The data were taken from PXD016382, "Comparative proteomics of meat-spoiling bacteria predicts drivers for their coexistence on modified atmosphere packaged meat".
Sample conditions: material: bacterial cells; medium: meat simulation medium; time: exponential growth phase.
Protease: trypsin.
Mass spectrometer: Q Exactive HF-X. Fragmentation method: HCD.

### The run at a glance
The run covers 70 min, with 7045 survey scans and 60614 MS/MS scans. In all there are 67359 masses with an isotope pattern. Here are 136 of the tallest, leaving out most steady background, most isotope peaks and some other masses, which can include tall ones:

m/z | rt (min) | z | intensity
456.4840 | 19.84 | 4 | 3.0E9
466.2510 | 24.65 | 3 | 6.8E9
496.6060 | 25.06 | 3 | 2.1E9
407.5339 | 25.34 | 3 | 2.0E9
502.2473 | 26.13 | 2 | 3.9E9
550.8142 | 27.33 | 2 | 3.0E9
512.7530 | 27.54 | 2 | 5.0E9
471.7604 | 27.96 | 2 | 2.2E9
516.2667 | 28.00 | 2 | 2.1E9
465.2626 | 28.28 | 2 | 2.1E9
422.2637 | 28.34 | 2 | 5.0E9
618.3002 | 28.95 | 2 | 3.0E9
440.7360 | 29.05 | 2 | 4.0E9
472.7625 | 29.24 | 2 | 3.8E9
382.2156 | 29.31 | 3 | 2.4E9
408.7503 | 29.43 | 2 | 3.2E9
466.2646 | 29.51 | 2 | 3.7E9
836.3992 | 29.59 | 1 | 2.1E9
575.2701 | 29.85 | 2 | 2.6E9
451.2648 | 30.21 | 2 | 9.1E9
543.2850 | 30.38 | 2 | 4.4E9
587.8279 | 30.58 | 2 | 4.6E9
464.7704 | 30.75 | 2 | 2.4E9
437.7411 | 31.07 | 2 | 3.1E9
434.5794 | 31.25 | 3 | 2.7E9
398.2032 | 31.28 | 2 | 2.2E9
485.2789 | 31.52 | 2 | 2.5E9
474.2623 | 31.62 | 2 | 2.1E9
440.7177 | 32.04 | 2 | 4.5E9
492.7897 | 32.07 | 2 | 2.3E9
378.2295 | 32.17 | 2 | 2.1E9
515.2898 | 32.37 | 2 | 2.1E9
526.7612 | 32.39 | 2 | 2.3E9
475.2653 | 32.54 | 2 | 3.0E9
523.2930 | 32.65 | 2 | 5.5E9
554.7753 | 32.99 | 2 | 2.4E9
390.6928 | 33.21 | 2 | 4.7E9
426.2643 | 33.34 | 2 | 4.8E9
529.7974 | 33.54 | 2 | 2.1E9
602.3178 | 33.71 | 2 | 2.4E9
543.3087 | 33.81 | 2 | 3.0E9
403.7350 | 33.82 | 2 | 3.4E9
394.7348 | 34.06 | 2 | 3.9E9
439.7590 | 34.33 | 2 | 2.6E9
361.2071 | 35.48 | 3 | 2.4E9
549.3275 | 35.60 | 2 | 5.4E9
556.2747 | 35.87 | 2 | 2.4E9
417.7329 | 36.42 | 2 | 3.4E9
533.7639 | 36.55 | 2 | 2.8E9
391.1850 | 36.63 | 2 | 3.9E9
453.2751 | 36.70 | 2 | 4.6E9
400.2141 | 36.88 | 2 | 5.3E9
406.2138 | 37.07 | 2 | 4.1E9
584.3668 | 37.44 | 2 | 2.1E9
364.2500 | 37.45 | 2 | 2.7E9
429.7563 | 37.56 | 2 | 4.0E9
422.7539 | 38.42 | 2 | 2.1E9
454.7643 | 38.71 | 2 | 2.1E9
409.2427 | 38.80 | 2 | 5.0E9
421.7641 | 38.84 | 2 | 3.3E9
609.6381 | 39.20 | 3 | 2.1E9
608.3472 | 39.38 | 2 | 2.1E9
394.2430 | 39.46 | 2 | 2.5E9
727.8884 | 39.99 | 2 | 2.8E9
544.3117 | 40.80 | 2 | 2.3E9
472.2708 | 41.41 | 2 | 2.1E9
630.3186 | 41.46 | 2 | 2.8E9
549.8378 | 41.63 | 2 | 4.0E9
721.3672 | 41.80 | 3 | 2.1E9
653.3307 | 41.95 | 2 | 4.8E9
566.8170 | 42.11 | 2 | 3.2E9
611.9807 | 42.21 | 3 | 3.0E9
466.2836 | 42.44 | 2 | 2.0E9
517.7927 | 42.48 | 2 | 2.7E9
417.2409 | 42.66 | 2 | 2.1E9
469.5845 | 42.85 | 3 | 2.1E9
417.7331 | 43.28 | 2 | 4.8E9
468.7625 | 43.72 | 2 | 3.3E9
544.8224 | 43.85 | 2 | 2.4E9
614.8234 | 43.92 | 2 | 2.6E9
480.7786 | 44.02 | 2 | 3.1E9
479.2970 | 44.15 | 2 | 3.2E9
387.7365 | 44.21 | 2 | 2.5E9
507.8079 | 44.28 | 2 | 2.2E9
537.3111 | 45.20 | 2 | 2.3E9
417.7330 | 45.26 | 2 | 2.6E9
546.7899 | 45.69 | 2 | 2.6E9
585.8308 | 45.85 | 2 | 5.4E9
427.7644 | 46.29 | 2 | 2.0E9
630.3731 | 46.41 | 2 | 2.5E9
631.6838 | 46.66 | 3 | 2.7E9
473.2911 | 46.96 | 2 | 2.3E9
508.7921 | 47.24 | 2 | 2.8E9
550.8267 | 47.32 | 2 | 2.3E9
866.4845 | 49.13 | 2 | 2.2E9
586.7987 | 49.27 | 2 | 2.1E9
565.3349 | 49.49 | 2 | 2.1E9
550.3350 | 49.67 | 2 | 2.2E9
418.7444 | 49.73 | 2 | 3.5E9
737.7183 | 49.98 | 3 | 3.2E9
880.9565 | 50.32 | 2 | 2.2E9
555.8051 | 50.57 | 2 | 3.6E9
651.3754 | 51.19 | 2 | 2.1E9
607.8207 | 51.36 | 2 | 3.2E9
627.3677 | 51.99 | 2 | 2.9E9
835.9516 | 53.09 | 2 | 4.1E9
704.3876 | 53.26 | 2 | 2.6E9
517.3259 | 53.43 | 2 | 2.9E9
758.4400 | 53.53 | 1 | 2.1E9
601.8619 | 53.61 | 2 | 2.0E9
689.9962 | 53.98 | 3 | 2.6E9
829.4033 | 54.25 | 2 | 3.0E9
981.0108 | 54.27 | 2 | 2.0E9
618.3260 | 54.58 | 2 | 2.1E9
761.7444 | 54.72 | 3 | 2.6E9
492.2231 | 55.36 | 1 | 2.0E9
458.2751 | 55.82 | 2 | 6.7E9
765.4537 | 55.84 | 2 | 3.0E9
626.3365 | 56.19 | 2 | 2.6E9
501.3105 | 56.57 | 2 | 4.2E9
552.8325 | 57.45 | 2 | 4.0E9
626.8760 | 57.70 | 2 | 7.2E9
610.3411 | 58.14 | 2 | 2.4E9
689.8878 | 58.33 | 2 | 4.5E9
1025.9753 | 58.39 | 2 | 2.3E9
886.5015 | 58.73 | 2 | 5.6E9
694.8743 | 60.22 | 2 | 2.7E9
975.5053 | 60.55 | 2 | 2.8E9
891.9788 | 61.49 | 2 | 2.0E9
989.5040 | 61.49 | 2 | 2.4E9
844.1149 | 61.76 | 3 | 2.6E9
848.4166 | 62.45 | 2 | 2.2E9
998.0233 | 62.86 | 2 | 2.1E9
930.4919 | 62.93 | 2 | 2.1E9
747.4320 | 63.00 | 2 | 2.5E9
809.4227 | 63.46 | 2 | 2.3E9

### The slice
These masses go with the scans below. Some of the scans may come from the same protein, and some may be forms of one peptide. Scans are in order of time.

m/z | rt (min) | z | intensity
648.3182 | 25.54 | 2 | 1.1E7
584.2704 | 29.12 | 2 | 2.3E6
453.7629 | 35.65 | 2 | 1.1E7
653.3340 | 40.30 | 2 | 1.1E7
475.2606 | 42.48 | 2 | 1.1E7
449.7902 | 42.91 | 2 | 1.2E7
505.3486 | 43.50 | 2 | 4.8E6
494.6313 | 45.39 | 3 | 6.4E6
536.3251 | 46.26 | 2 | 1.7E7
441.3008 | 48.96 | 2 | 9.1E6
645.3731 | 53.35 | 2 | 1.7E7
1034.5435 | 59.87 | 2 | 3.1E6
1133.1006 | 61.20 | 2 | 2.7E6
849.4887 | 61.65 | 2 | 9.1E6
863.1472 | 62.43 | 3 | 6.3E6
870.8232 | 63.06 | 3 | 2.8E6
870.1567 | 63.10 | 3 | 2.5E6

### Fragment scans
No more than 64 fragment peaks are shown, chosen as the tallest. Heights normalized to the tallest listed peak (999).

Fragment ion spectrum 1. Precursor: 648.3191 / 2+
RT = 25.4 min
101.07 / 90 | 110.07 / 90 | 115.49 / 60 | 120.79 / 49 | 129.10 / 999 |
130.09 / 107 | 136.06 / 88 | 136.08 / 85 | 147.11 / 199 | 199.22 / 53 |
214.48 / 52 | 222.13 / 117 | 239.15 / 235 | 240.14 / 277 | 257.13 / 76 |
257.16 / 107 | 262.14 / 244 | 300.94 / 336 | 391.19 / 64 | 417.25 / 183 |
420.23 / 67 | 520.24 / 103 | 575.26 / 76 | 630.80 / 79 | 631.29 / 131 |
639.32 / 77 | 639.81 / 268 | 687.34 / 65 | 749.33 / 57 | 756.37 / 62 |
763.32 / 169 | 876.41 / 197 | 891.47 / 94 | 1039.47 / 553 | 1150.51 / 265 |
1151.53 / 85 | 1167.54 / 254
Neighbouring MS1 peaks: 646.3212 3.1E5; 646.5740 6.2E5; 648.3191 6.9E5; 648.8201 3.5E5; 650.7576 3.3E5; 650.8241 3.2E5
Peak identities: 147.11: y1+ +K; 262.14: y2+ +D; 391.19: y3+ +E; 763.32: y6+ +NEE; 876.41: y7+ +L; 1039.47: y8+ +Y; 520.24: y8++; 1167.54: y9+ +Q; 257.16: b2+ +KQ; 420.23: b3+ +Y; 575.26: b9++; 129.10: y1-H2O+; 130.09: y1-NH3+; 1150.51: y9-NH3+; 239.15: b2-H2O+; 240.14: b2-NH3+; 639.32: prec-H2O++; 639.81: prec-NH3++; 101.07: Q immonium; 136.08: Y immonium
Likeliest peptide: KQYLNEEEDK
Confidence in the match: very strong
Source protein: Uncharacterized protein (C122C_1972, A0A9Q3SX58)

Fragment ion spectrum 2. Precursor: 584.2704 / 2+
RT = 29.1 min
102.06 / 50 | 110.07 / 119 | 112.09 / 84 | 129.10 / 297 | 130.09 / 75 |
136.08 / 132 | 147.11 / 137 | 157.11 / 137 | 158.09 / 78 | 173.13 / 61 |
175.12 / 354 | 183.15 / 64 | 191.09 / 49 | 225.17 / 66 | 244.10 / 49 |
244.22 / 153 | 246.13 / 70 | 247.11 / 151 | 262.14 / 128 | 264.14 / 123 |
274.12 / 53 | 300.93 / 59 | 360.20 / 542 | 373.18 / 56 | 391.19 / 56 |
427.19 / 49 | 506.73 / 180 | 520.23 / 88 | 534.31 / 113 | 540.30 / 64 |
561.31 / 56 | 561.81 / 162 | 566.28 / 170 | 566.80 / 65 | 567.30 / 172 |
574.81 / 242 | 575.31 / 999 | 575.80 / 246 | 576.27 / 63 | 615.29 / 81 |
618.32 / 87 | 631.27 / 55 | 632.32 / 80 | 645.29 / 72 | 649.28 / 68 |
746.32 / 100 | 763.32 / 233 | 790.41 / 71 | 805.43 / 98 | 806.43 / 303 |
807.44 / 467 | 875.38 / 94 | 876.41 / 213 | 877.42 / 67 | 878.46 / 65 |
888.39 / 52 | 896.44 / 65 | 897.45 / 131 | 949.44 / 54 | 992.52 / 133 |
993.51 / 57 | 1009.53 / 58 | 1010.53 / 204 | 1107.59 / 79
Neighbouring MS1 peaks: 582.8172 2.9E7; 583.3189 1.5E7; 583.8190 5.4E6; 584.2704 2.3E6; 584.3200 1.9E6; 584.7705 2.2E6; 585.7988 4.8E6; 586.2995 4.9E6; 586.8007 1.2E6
Compared with scan 1, the neutral mass is about 128.10 Da lighter. Shared peaks include that scan's y1+, y2+, y3+, y6+ and y7+.
Peak identities: 147.11: y1+ +K; 262.14: y2+ +D; 391.19: y3+ +E; 520.23: y4+ +E; 649.28: y5+ +E; 763.32: y6+ +N; 876.41: y7+ +L; 129.10: y1-H2O+; 130.09: y1-NH3+; 373.18: y3-H2O+; 274.12: b2-H2O+; 631.27: b5-NH3+; 888.39: b7-H2O+; 264.14: a2+; 102.06: E immonium; 136.08: Y immonium
Likeliest peptide: QYLNEEEDK
Confidence in the match: very strong
Source protein: Uncharacterized protein (C122C_1972, A0A9Q3SX58)

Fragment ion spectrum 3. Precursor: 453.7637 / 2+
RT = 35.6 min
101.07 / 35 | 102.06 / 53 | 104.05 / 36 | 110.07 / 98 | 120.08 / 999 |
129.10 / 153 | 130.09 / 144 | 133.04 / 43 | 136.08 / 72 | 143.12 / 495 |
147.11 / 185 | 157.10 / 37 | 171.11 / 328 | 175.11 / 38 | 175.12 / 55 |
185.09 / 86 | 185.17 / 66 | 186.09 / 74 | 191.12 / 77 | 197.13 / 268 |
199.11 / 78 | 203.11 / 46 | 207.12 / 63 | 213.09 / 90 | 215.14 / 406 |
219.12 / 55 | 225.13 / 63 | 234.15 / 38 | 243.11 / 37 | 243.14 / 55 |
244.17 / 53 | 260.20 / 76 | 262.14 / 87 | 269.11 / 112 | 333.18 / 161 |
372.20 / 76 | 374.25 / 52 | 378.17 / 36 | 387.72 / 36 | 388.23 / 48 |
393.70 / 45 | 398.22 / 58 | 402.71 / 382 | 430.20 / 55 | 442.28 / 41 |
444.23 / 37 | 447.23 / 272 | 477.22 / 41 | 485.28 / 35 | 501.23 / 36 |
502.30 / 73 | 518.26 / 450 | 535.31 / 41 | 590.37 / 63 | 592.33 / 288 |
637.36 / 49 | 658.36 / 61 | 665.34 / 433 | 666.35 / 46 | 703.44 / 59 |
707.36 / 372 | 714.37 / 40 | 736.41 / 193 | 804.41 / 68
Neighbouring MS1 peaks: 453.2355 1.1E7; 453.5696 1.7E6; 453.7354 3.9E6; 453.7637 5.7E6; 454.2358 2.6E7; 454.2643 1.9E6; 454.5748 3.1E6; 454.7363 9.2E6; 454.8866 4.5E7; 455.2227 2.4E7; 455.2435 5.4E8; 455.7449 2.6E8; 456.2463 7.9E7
Peak identities: 147.11: y1+ +K; 260.20: y2+ +I; 374.25: y3+ +N; 502.30: y4+ +Q; 736.41: y6+ +AY; 171.11: b2+ +GL; 129.10: y1-H2O+; 130.09: y1-NH3+; 485.28: y4-NH3+; 143.12: a2+; 477.22: internal AYQN; 101.07: Q immonium; 136.08: Y immonium
Likeliest peptide: GLAYQNIK
Confidence in the match: strong
Source protein: Ribose operon repressor (C122C_1143, A0ABM9UZR5)
Probable second peptide in the scan: TPDGFNVR, 2+, precursor 453.23. Ions: 199.11: b2+; 388.23: y3+; 535.31: y4+; 592.33: y5+; 707.36: y6+; 804.41: y7+

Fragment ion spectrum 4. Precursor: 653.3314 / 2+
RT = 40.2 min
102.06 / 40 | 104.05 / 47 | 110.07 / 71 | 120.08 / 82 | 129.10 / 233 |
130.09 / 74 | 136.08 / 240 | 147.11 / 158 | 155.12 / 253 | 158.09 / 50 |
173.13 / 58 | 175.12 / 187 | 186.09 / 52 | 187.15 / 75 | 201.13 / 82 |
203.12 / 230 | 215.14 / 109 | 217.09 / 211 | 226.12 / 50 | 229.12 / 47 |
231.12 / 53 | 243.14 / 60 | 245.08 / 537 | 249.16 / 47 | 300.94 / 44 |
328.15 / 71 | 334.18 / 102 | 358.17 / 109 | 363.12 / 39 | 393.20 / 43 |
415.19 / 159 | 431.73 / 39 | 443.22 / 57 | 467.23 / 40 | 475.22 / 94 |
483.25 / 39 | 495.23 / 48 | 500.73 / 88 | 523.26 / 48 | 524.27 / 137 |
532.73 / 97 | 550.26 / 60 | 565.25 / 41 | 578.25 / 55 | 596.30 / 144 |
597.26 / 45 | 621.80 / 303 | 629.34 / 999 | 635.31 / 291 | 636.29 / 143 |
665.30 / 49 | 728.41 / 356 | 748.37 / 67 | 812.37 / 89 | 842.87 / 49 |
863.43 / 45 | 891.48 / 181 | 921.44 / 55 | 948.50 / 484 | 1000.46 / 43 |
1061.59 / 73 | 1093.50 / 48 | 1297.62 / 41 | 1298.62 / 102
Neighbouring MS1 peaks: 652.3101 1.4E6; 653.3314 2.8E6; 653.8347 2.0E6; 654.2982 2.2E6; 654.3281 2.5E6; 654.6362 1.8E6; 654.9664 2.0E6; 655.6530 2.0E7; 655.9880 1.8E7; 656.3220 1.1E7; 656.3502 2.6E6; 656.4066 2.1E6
Peak identities: 175.12: y1+ +R; 629.34: y6+; 728.41: y7+ +V; 891.48: y8+ +Y; 948.50: y9+ +G; 1061.59: y10+ +L; 245.08: b2+ +DE; 358.17: b3+ +L; 415.19: b4+ +G; 578.25: b5+ +Y; 158.09: y1-NH3+; 217.09: a2+; 550.26: a5+; 215.14: internal EL-CO; 243.14: internal EL; 334.18: internal LGY; 102.06: E immonium; 136.08: Y immonium
Likeliest peptide: DELGYVPNTAAR
Confidence in the match: very strong
Source protein: Ribose operon repressor (C122C_1143, A0ABM9UZR5)

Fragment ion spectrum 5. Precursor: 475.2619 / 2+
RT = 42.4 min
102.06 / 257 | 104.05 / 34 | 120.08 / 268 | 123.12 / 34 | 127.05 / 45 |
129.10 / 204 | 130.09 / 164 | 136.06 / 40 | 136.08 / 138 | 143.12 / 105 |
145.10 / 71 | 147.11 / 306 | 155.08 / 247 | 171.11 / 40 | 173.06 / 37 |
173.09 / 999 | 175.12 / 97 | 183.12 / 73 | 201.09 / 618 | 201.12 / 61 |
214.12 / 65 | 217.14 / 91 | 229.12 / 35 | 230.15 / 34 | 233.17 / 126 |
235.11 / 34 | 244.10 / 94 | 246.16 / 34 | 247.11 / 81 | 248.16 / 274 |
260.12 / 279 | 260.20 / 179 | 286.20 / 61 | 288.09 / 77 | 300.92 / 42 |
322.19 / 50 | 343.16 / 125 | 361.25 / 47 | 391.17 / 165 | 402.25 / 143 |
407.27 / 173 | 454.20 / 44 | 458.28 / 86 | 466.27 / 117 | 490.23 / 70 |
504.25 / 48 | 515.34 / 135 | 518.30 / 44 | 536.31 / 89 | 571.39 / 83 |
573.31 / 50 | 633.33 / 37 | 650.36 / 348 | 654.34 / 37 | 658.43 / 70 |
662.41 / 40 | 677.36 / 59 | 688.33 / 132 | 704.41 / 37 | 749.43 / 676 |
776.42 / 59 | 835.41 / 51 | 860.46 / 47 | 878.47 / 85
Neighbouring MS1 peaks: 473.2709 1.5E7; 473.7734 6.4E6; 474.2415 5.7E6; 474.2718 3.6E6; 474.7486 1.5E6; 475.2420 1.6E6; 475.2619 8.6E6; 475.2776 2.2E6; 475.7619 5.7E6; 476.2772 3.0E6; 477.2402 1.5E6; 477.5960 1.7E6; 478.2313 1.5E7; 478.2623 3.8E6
Peak identities: 147.11: y1+ +K; 260.20: y2+ +L; 407.27: y3+ +F; 536.31: y4+ +E; 650.36: y5+ +N; 749.43: y6+ +V; 878.47: y7+ +E; 201.09: b2+ +AE; 129.10: y1-H2O+; 130.09: y1-NH3+; 518.30: y4-H2O+; 633.33: y5-NH3+; 860.46: y7-H2O+; 173.09: a2+; 214.12: internal VN; 229.12: internal EV; 244.10: internal NE; 343.16: internal EVN; 391.17: internal NEF; 504.25: internal NEFL; 102.06: E immonium; 120.08: F immonium
Likeliest peptide: AEVNEFLK
Confidence in the match: very strong
Source protein: Ribose operon repressor (C122C_1143, A0ABM9UZR5)
Probable second peptide in the scan: GDDFIINR, 2+, precursor 475.25. Ions: 173.06: b2+; 175.12: y1+; 288.09: b3+; 402.25: y3+; 515.34: y4+; 662.41: y5+

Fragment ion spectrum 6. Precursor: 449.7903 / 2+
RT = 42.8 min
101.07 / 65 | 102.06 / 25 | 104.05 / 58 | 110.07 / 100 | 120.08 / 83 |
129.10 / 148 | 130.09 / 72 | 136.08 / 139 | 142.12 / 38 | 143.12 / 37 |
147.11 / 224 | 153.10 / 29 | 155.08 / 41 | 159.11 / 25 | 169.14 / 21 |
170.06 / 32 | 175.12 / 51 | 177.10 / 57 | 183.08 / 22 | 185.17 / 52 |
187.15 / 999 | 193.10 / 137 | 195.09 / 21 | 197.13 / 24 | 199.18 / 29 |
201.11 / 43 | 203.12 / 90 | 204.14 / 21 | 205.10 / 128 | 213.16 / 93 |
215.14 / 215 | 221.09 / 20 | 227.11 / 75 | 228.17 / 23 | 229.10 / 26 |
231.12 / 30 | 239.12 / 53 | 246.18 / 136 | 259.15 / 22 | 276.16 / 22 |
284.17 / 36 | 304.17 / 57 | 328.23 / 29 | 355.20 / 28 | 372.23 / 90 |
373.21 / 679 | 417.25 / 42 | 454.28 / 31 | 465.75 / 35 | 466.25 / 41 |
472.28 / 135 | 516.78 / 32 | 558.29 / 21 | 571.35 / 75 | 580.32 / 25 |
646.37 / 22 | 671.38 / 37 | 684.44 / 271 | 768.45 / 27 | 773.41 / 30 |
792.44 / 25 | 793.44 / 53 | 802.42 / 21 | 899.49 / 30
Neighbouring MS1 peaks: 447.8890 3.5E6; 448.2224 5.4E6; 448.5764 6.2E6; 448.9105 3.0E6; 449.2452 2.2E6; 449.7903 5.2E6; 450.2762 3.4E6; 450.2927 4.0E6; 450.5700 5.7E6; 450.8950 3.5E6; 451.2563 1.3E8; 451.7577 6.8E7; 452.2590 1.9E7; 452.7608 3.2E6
Peak identities: 147.11: y1+ +K; 276.16: y2+ +E; 373.21: y3+ +P; 472.28: y4+ +V; 571.35: y5+ +V; 684.44: y6+ +L; 215.14: b2+ +TI; 328.23: b3+ +L; 129.10: y1-H2O+; 130.09: y1-NH3+; 355.20: y3-H2O+; 197.13: b2-H2O+; 187.15: a2+; 185.17: internal LV-CO; 213.16: internal LV; 227.11: internal PE; 102.06: E immonium
Likeliest peptide: TILVVPEK
Confidence in the match: very strong
Source protein: Cystathionine beta-synthase (C122C_0004, A0ABP2BBH4)

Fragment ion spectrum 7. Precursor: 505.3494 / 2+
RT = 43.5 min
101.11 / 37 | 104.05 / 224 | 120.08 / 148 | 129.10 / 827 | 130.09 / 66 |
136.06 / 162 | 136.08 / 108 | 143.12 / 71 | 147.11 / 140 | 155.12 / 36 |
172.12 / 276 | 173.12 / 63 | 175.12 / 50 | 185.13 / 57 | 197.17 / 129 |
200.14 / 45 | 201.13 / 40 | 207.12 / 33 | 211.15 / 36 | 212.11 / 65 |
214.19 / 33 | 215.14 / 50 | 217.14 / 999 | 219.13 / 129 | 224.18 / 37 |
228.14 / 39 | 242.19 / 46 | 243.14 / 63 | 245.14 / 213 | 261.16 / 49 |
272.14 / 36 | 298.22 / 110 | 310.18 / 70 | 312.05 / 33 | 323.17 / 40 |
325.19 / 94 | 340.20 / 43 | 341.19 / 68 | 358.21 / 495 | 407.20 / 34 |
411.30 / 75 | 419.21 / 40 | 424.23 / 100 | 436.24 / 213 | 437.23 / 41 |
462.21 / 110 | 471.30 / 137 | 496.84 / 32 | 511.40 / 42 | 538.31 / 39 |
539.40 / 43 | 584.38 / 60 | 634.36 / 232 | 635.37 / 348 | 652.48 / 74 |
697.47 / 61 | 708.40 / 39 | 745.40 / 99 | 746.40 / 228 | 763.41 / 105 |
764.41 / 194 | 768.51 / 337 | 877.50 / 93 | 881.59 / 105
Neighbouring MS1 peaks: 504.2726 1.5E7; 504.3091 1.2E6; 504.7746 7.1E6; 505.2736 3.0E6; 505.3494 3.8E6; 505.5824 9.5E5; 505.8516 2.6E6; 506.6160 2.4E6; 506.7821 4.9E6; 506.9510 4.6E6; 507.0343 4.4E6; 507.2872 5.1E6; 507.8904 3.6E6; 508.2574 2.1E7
Peak identities: 147.11: y1+ +K; 261.16: y2+ +N; 358.21: y3+ +P; 471.30: y4+ +L; 584.38: y5+ +I; 697.47: y6+ +L; 768.51: y7+ +A; 881.59: y8+ +I; 242.19: b2+ +KI; 539.40: b5+ +ALI; 652.48: b6+ +L; 129.10: y1-H2O+; 130.09: y1-NH3+; 340.20: y3-H2O+; 341.19: y3-NH3+; 224.18: b2-H2O+; 101.11: a1+; 214.19: a2+; 511.40: a5+; 496.84: prec-NH3++; 298.22: internal IAL; 325.19: internal LPN; 411.30: internal IALI
Likeliest peptide: KIALILPNK
Confidence in the match: very strong
Source protein: Ribose operon repressor (C122C_1143, A0ABM9UZR5)

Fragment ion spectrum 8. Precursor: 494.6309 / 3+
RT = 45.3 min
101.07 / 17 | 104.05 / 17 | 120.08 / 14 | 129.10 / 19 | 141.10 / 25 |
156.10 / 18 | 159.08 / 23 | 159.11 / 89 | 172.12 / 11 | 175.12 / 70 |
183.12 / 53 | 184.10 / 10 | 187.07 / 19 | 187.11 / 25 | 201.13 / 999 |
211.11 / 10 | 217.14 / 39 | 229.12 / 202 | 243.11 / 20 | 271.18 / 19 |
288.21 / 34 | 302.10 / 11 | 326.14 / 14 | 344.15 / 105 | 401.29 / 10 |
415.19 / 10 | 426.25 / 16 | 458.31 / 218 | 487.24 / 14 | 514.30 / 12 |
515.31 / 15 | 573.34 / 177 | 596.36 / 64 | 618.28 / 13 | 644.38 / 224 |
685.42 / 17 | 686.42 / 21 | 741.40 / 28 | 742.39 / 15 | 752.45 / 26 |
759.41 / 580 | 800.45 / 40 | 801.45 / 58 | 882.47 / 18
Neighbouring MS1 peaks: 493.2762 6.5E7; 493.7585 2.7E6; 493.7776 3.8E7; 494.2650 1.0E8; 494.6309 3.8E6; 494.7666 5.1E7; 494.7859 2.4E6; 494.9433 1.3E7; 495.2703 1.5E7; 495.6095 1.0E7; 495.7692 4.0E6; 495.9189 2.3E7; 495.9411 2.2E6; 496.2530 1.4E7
Peak identities: 175.12: y1+ +R; 596.36: y5+; 741.40: b8-NH3+; 101.07: a2+; 120.08: F immonium
Likeliest peptide: GAQALIFGKPIPNR
Confidence in the match: weak
Source protein: Ribose operon repressor (C122C_1143, A0ABM9UZR5), if the peptide is right

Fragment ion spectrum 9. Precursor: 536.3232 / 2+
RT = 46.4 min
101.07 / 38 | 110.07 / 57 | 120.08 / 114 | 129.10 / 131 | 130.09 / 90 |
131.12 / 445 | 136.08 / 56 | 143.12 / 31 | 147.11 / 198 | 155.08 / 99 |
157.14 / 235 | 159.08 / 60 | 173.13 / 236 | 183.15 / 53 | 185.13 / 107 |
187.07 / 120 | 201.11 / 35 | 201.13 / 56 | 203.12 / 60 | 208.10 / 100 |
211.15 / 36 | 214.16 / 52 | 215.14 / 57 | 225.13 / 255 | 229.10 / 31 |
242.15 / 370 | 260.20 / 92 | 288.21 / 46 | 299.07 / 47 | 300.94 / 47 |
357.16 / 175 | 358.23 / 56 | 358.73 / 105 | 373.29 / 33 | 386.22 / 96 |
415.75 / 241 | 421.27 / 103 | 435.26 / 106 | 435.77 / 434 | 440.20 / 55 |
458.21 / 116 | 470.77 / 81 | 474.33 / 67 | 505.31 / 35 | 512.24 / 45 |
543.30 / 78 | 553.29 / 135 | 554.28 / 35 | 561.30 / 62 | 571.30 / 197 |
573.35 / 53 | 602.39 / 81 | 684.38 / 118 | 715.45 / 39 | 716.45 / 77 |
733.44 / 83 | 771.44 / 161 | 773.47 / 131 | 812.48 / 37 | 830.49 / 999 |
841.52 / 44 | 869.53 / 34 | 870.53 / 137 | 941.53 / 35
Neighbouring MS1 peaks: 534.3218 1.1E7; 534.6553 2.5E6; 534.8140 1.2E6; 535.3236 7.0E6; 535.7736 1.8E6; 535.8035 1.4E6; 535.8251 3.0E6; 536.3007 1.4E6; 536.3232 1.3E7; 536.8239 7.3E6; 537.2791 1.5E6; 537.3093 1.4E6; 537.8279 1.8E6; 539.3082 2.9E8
Peak identities: none
Likeliest peptide: no peptide assigned

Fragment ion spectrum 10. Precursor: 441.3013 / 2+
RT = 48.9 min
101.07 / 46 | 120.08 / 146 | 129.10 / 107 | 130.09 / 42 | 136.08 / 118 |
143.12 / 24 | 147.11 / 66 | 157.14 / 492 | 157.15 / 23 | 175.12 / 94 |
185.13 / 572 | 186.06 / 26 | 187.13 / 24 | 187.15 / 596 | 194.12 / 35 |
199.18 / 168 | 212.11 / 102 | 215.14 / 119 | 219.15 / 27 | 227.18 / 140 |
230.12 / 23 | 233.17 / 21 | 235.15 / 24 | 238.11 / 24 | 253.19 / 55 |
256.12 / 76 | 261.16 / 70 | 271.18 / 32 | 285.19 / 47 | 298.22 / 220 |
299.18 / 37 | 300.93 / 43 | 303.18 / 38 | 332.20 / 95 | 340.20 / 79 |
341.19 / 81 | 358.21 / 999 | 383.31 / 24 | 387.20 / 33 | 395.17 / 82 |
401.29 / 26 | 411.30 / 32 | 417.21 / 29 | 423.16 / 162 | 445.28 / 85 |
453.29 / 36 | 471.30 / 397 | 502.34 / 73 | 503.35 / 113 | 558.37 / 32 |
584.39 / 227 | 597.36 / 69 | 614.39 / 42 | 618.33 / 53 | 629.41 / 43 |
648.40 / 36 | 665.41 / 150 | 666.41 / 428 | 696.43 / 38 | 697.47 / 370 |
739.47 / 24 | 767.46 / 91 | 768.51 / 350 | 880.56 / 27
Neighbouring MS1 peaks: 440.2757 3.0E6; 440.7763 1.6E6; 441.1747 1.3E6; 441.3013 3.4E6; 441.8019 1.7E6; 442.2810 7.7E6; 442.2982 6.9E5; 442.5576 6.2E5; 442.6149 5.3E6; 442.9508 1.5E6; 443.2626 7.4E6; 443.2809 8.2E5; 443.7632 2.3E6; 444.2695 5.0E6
Relative to scan 7, this peptide measures about 128.10 Da lighter. Recurring here: that scan's y1+, y2+, y3+, y4+, y5+, y6+ and y7+. Moved by the same mass: scan 7's b5+ to 411.30 (b4+ here).
Peak identities: 147.11: y1+ +K; 261.16: y2+ +N; 358.21: y3+ +P; 471.30: y4+ +L; 584.39: y5+ +I; 697.47: y6+ +L; 768.51: y7+ +A; 185.13: b2+ +IA; 298.22: b3+ +L; 411.30: b4+ +I; 129.10: y1-H2O+; 130.09: y1-NH3+; 340.20: y3-H2O+; 341.19: y3-NH3+; 453.29: y4-H2O+; 157.14: a2+; 383.31: a4+; 199.18: internal LI-CO; 212.11: internal PN; 227.18: internal LI
Likeliest peptide: IALILPNK
Confidence in the match: very strong
Source protein: Ribose operon repressor (C122C_1143, A0ABM9UZR5)

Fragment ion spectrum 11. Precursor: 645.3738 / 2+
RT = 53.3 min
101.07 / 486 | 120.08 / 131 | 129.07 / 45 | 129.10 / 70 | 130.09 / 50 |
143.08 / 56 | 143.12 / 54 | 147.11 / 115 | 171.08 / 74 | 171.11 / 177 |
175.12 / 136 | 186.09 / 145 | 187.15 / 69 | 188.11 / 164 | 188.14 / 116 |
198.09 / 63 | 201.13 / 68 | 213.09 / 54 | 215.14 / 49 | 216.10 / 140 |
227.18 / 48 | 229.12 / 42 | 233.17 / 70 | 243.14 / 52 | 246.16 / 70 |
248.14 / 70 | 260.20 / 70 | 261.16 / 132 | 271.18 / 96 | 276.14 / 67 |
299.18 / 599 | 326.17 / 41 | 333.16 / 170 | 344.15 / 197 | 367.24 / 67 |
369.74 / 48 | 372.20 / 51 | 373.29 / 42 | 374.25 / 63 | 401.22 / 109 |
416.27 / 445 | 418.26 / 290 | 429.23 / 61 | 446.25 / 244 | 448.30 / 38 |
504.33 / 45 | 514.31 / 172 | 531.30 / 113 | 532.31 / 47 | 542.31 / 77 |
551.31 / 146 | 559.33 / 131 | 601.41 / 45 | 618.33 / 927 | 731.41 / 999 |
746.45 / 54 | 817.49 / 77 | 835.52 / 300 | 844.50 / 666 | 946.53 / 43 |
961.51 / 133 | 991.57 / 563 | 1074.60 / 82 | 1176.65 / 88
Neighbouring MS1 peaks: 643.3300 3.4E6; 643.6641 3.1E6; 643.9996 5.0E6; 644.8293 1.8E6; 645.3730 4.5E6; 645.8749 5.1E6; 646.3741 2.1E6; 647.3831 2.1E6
Peak identities: 175.12: y1+ +R; 246.16: y2+ +A; 416.27: y4+ +GI; 618.33: y6+ +SD; 731.41: y7+ +I; 844.50: y8+ +L; 991.57: y9+ +F; 1176.65: y11+ +GQ; 171.11: b2+ +LG; 299.18: b3+ +Q; 446.25: b4+ +F; 559.33: b5+ +L; 551.31: y10-H2O++; 542.31: b5-NH3+; 143.12: a2+; 271.18: a3+; 186.09: internal GQ; 201.13: internal IS; 227.18: internal LI; 233.17: internal FL-CO; 248.14: internal QF-CO; 261.16: internal FL; 276.14: internal QF; 333.16: internal GQF; 374.25: internal FLI; 101.07: Q immonium; 120.08: F immonium
Likeliest peptide: LGQFLISDGIAR
Confidence in the match: very strong
Source protein: Cystathionine beta-synthase (C122C_0004, A0ABP2BBH4)

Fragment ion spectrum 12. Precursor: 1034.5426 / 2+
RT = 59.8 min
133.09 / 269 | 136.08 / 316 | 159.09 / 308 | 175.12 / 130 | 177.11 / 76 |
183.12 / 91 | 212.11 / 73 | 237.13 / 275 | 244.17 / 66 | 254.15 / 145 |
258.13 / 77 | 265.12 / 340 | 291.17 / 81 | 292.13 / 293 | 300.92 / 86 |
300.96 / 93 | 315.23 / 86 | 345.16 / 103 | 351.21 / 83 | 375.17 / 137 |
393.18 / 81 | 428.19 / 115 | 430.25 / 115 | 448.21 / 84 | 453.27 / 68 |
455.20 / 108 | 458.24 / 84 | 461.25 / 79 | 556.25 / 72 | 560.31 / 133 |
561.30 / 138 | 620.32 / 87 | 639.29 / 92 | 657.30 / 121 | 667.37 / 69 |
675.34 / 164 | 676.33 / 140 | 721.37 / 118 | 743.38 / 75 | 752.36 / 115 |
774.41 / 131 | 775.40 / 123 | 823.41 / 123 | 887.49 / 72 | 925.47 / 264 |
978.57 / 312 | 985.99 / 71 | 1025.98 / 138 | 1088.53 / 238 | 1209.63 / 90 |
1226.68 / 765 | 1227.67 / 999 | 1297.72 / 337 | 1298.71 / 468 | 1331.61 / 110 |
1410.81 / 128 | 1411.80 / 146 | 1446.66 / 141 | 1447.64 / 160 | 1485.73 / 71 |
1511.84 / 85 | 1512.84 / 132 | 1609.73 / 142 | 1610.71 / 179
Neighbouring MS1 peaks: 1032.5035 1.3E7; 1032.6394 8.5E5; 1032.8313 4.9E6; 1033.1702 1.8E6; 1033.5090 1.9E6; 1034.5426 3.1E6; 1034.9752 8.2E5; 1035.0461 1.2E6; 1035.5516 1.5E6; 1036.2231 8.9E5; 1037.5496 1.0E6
Peak identities: 448.21: y4+; 561.30: y5+ +L; 676.33: y6+ +D; 775.40: y7+ +V; 1227.67: y11+; 1298.71: y12+ +A; 1512.84: y14+ +TL; 265.12: b2+ +TY; 428.19: b3+ +Y; 556.25: b4+ +Q; 657.30: b5+ +T; 639.29: b5-H2O+; 823.41: b7-H2O+; 237.13: a2+; 136.08: Y immonium
Likeliest peptide: TYYQTLAPELIVDLN(+0.98)GEK
Confidence in the match: weak
Close rivals: TYYQTLAPELIVDLNGEK as its M+1 isotope - very weak
Source protein: Cystathionine beta-synthase (C122C_0004, A0ABP2BBH4)

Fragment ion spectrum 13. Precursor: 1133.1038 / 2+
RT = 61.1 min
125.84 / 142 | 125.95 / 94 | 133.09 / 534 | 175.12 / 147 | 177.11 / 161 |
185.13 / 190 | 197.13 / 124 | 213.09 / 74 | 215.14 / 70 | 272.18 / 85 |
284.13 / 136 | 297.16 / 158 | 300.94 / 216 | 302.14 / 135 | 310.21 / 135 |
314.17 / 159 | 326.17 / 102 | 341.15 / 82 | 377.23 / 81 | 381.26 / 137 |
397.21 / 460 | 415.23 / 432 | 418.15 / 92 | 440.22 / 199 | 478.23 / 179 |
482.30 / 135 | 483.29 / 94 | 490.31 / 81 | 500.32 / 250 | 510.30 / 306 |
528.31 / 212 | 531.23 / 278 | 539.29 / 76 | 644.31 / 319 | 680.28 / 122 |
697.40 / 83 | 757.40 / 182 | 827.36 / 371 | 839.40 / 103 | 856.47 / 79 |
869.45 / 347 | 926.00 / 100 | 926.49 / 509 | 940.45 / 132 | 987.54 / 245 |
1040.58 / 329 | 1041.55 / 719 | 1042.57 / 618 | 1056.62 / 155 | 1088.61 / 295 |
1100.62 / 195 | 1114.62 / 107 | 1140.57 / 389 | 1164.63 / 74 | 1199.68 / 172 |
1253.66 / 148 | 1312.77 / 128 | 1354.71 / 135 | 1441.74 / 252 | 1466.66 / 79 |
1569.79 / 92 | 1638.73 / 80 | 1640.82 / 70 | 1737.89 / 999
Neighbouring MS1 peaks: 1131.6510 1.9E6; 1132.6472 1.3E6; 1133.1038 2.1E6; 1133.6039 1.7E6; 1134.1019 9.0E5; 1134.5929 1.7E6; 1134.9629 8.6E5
Peak identities: 175.12: y1+ +R; 478.23: y4+ +SSE; 827.36: y7+ +FSD; 940.45: y8+ +I; 1140.57: y10+ +VT; 1253.66: y11+ +I; 1354.71: y12+ +T; 1441.74: y13+ +S; 1569.79: y14+ +Q; 1640.82: y15+ +A; 1737.89: y16+ +P; 869.45: y16++; 926.00: y17++ +L; 185.13: b2+ +LA; 314.17: b3+ +E; 415.23: b4+ +T; 528.31: b5+ +L; 397.21: b4-H2O+; 510.30: b5-H2O+; 500.32: a5+; 284.13: internal AET-H2O; 297.16: internal PAQ; 302.14: internal AET
Likeliest peptide: LAETLPAQSTIVTIFSDSSER
Confidence in the match: very strong
Source protein: Cystathionine beta-synthase (C122C_0004, A0ABP2BBH4)

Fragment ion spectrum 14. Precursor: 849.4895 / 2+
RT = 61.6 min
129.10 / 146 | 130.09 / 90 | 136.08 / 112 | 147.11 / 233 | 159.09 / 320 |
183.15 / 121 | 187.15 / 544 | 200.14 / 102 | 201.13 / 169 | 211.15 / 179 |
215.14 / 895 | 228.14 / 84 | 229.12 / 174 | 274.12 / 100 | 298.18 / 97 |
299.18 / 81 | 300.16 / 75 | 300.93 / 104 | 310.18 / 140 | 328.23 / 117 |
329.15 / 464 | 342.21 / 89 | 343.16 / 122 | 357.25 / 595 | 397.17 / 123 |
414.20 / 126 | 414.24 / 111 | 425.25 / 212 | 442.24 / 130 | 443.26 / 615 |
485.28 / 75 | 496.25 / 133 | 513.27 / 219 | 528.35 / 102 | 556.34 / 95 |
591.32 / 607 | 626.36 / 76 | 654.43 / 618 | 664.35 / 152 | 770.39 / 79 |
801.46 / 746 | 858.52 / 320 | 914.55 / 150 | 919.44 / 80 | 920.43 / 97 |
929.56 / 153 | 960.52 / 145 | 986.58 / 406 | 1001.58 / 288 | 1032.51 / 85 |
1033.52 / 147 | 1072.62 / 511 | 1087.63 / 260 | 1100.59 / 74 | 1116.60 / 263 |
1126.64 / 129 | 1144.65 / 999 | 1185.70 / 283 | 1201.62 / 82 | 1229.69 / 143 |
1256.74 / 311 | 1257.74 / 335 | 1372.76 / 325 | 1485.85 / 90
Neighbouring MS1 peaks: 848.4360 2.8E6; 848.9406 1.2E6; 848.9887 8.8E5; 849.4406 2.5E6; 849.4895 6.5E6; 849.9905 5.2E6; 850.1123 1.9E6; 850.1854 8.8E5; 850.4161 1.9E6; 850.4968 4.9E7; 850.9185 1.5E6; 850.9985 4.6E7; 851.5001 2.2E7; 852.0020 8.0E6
Peak identities: 147.11: y1+ +K; 591.32: y5+; 801.46: y7+ +PL; 914.55: y8+ +L; 1001.58: y9+ +S; 1072.62: y10+ +A; 1185.70: y11+ +I; 1256.74: y12+ +A; 329.15: b3+ +VDN; 442.24: b4+ +I; 513.27: b5+ +A; 626.36: b6+ +I; 129.10: y1-H2O+; 130.09: y1-NH3+; 200.14: y2-H2O+; 201.13: y2-NH3+; 496.25: b5-NH3+; 298.18: internal SLP; 299.18: internal NIA; 343.16: internal DNI; 1257.74: y12+ iso1
Likeliest peptide: VDNIAIASLPLPEFAK
Confidence in the match: very strong
Source protein: Iron-sulfur cluster assembly protein SufD (C122C_1623, A0ABM9V7F7)

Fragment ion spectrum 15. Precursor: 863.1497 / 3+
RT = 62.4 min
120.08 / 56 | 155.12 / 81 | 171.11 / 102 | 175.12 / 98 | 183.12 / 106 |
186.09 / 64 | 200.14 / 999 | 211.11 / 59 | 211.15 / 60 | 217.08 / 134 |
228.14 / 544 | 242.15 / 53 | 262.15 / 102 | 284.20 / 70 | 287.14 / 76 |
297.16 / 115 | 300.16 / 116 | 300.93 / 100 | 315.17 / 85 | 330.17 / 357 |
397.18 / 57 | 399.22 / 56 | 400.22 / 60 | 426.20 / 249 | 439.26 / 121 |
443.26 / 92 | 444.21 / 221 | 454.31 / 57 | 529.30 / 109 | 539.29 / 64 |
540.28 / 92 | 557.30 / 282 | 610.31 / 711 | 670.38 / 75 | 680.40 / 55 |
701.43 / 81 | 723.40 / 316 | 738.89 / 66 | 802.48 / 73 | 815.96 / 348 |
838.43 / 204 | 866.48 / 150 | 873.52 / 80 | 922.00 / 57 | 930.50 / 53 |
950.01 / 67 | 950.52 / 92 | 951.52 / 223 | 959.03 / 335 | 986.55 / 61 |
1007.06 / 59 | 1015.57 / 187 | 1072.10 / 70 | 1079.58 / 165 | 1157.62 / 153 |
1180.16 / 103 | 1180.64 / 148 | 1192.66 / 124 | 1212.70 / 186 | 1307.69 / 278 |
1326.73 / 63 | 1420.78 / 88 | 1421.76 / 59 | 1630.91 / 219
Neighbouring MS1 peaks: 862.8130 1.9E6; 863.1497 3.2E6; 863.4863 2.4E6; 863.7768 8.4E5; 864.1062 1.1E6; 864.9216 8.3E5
Peak identities: 175.12: y1+ +R; 262.15: y2+ +S; 399.22: y3+ +H; 610.31: y5+ +PN; 723.40: y6+ +I; 838.43: y7+ +D; 951.52: y8+ +L; 1079.58: y9+ +Q; 1192.66: y10+ +L; 1307.69: y11+ +D; 1420.78: y12+ +I; 1630.91: y14+ +PL; 815.96: y14++; 866.48: y15++ +T; 959.03: y17++ +GQ; 1015.57: y18++ +I; 1072.10: y19++ +L; 228.14: b2+ +NI; 315.17: b3+ +S; 444.21: b4+ +E; 557.30: b5+ +L; 670.38: b6+ +I; 922.00: y16-NH3++; 950.01: y17-H2O++; 950.52: y17-NH3++; 1007.06: y18-NH3++; 211.11: b2-NH3+; 297.16: b3-H2O+; 426.20: b4-H2O+; 539.29: b5-H2O+; 540.28: b5-NH3+; 200.14: a2+; 529.30: a5+; 171.11: internal IG; 186.09: internal GQ; 211.15: internal PL; 217.08: internal SE; 242.15: internal LQ; 284.20: internal LIG; 287.14: internal GQT; 330.17: internal ISE; 400.22: internal IGQT; 439.26: internal PLID; 443.26: internal ISEL; 680.40: internal PLIDLQ
Likeliest peptide: NISELIGQTPLIDLQLDIPNHSR as its M+1 isotope
Confidence in the match: very strong
Source protein: Cystathionine beta-synthase (C122C_0004, A0ABP2BBH4)

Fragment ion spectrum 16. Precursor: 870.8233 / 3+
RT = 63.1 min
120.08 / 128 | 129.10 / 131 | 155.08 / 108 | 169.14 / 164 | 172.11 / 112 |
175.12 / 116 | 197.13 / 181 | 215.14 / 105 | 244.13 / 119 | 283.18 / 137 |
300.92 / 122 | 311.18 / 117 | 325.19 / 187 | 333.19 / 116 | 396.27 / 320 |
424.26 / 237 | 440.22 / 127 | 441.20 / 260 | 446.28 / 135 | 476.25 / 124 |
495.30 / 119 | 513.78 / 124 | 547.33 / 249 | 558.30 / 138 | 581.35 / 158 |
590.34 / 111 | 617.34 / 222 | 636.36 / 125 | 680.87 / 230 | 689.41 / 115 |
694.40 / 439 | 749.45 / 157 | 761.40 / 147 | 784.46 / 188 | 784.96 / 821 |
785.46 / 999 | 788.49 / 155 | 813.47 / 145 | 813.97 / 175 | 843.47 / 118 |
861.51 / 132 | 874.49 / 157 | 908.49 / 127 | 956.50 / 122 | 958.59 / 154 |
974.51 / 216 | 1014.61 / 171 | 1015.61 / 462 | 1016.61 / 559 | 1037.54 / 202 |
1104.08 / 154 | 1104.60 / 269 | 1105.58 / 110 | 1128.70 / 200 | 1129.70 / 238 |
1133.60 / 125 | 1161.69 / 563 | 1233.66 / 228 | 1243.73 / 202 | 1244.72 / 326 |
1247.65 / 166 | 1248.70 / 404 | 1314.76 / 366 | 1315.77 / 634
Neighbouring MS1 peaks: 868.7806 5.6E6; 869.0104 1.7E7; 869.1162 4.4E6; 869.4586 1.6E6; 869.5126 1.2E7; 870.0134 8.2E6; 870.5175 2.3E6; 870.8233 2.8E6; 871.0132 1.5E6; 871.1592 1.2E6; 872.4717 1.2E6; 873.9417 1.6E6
Peak identities: 636.36: y6+; 749.45: y7+ +I; 1161.69: y11+; 581.35: y11++; 1248.70: y12+ +S; 761.40: b7+; 874.49: b8+ +L; 1133.60: b11+ +STA; 1247.65: b12+ +N; 680.87: b13++ +L; 129.10: y1-H2O+; 558.30: b11-H2O++; 120.08: F immonium
Likeliest peptide: RAGFLDTLSTANLSPTTIITSTLSK as its M+2 isotope
Confidence in the match: strong
Source protein: Ribose operon repressor (C122C_1143, A0ABM9UZR5)

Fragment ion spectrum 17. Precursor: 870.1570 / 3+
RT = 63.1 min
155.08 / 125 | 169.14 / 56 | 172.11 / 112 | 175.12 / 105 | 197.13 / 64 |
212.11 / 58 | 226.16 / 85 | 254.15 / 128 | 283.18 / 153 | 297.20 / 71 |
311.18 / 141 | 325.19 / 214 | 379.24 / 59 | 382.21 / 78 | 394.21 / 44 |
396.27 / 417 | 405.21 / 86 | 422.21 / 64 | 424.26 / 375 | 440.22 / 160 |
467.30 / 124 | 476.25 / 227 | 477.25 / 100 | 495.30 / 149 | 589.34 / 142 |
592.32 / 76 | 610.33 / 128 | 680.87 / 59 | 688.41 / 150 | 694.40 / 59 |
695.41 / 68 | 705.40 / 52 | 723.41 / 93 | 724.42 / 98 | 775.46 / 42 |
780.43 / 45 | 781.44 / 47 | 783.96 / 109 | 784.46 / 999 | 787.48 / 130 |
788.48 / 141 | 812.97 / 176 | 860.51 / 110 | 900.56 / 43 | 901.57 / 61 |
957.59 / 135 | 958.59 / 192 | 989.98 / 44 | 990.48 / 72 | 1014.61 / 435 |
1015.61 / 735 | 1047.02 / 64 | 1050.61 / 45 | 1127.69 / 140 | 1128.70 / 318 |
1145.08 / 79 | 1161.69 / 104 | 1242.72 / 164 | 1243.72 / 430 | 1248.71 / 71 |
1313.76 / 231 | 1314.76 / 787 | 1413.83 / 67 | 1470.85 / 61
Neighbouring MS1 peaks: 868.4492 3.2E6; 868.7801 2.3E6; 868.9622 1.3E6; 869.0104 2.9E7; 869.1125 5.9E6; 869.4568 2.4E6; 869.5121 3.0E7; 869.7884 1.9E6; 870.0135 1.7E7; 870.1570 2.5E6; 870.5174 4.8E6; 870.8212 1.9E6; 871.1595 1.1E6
Peak identities: 1161.69: y11+; 1248.71: y12+ +S; 680.87: b13++
Likeliest peptide: RAGFLDTLSTANLSPTTIITSTLSK
Confidence in the match: weak
Source protein: Ribose operon repressor (C122C_1143, A0ABM9UZR5), if the peptide is right

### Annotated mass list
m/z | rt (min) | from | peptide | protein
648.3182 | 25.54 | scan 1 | KQYLNEEEDK | Uncharacterized protein (A0A9Q3SX58)
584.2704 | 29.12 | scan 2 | QYLNEEEDK | Uncharacterized protein (A0A9Q3SX58)
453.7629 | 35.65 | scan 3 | GLAYQNIK | Ribose operon repressor (A0ABM9UZR5)
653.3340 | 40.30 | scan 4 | DELGYVPNTAAR | Ribose operon repressor (A0ABM9UZR5)
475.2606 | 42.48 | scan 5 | AEVNEFLK | Ribose operon repressor (A0ABM9UZR5)
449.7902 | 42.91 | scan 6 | TILVVPEK | Cystathionine beta-synthase (A0ABP2BBH4)
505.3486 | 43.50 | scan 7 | KIALILPNK | Ribose operon repressor (A0ABM9UZR5)
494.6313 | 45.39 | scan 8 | GAQALIFGKPIPNR (uncertain) | Ribose operon repressor (A0ABM9UZR5), if the peptide is right
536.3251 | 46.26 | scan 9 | unlabelled | -
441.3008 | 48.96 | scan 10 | IALILPNK | Ribose operon repressor (A0ABM9UZR5)
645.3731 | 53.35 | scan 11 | LGQFLISDGIAR | Cystathionine beta-synthase (A0ABP2BBH4)
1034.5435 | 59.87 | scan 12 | TYYQTLAPELIVDLN(+0.98)GEK (uncertain) | Cystathionine beta-synthase (A0ABP2BBH4)
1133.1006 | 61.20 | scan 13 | LAETLPAQSTIVTIFSDSSER | Cystathionine beta-synthase (A0ABP2BBH4)
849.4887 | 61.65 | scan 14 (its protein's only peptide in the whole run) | VDNIAIASLPLPEFAK | Iron-sulfur cluster assembly protein SufD (A0ABM9V7F7) (rests on one peptide)
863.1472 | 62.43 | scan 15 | NISELIGQTPLIDLQLDIPNHSR as its M+1 isotope | Cystathionine beta-synthase (A0ABP2BBH4)
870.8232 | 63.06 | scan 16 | RAGFLDTLSTANLSPTTIITSTLSK as its M+2 isotope | Ribose operon repressor (A0ABM9UZR5)
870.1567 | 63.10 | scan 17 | RAGFLDTLSTANLSPTTIITSTLSK (uncertain) | Ribose operon repressor (A0ABM9UZR5), if the peptide is right

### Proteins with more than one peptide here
- Scans 1 and 2: 2 peptides of Uncharacterized protein (C122C_1972, A0A9Q3SX58). These scans cover residues 59-68 of its 68 residues.
- Scans 3, 4, 5, 7, 10 and 16: 6 peptides of Ribose operon repressor (C122C_1143, A0ABM9UZR5). These scans cover residues 44-55, 129-136, 179-187, 196-220 and 252-259 of its 331 residues. Scans 8 and 17 may belong here too.
- Scans 6, 11, 12, 13 and 15: 5 peptides of Cystathionine beta-synthase (C122C_0004, A0ABP2BBH4). These scans cover residues 5-27, 45-56, 88-95, 151-168 and 275-295 of its 304 residues.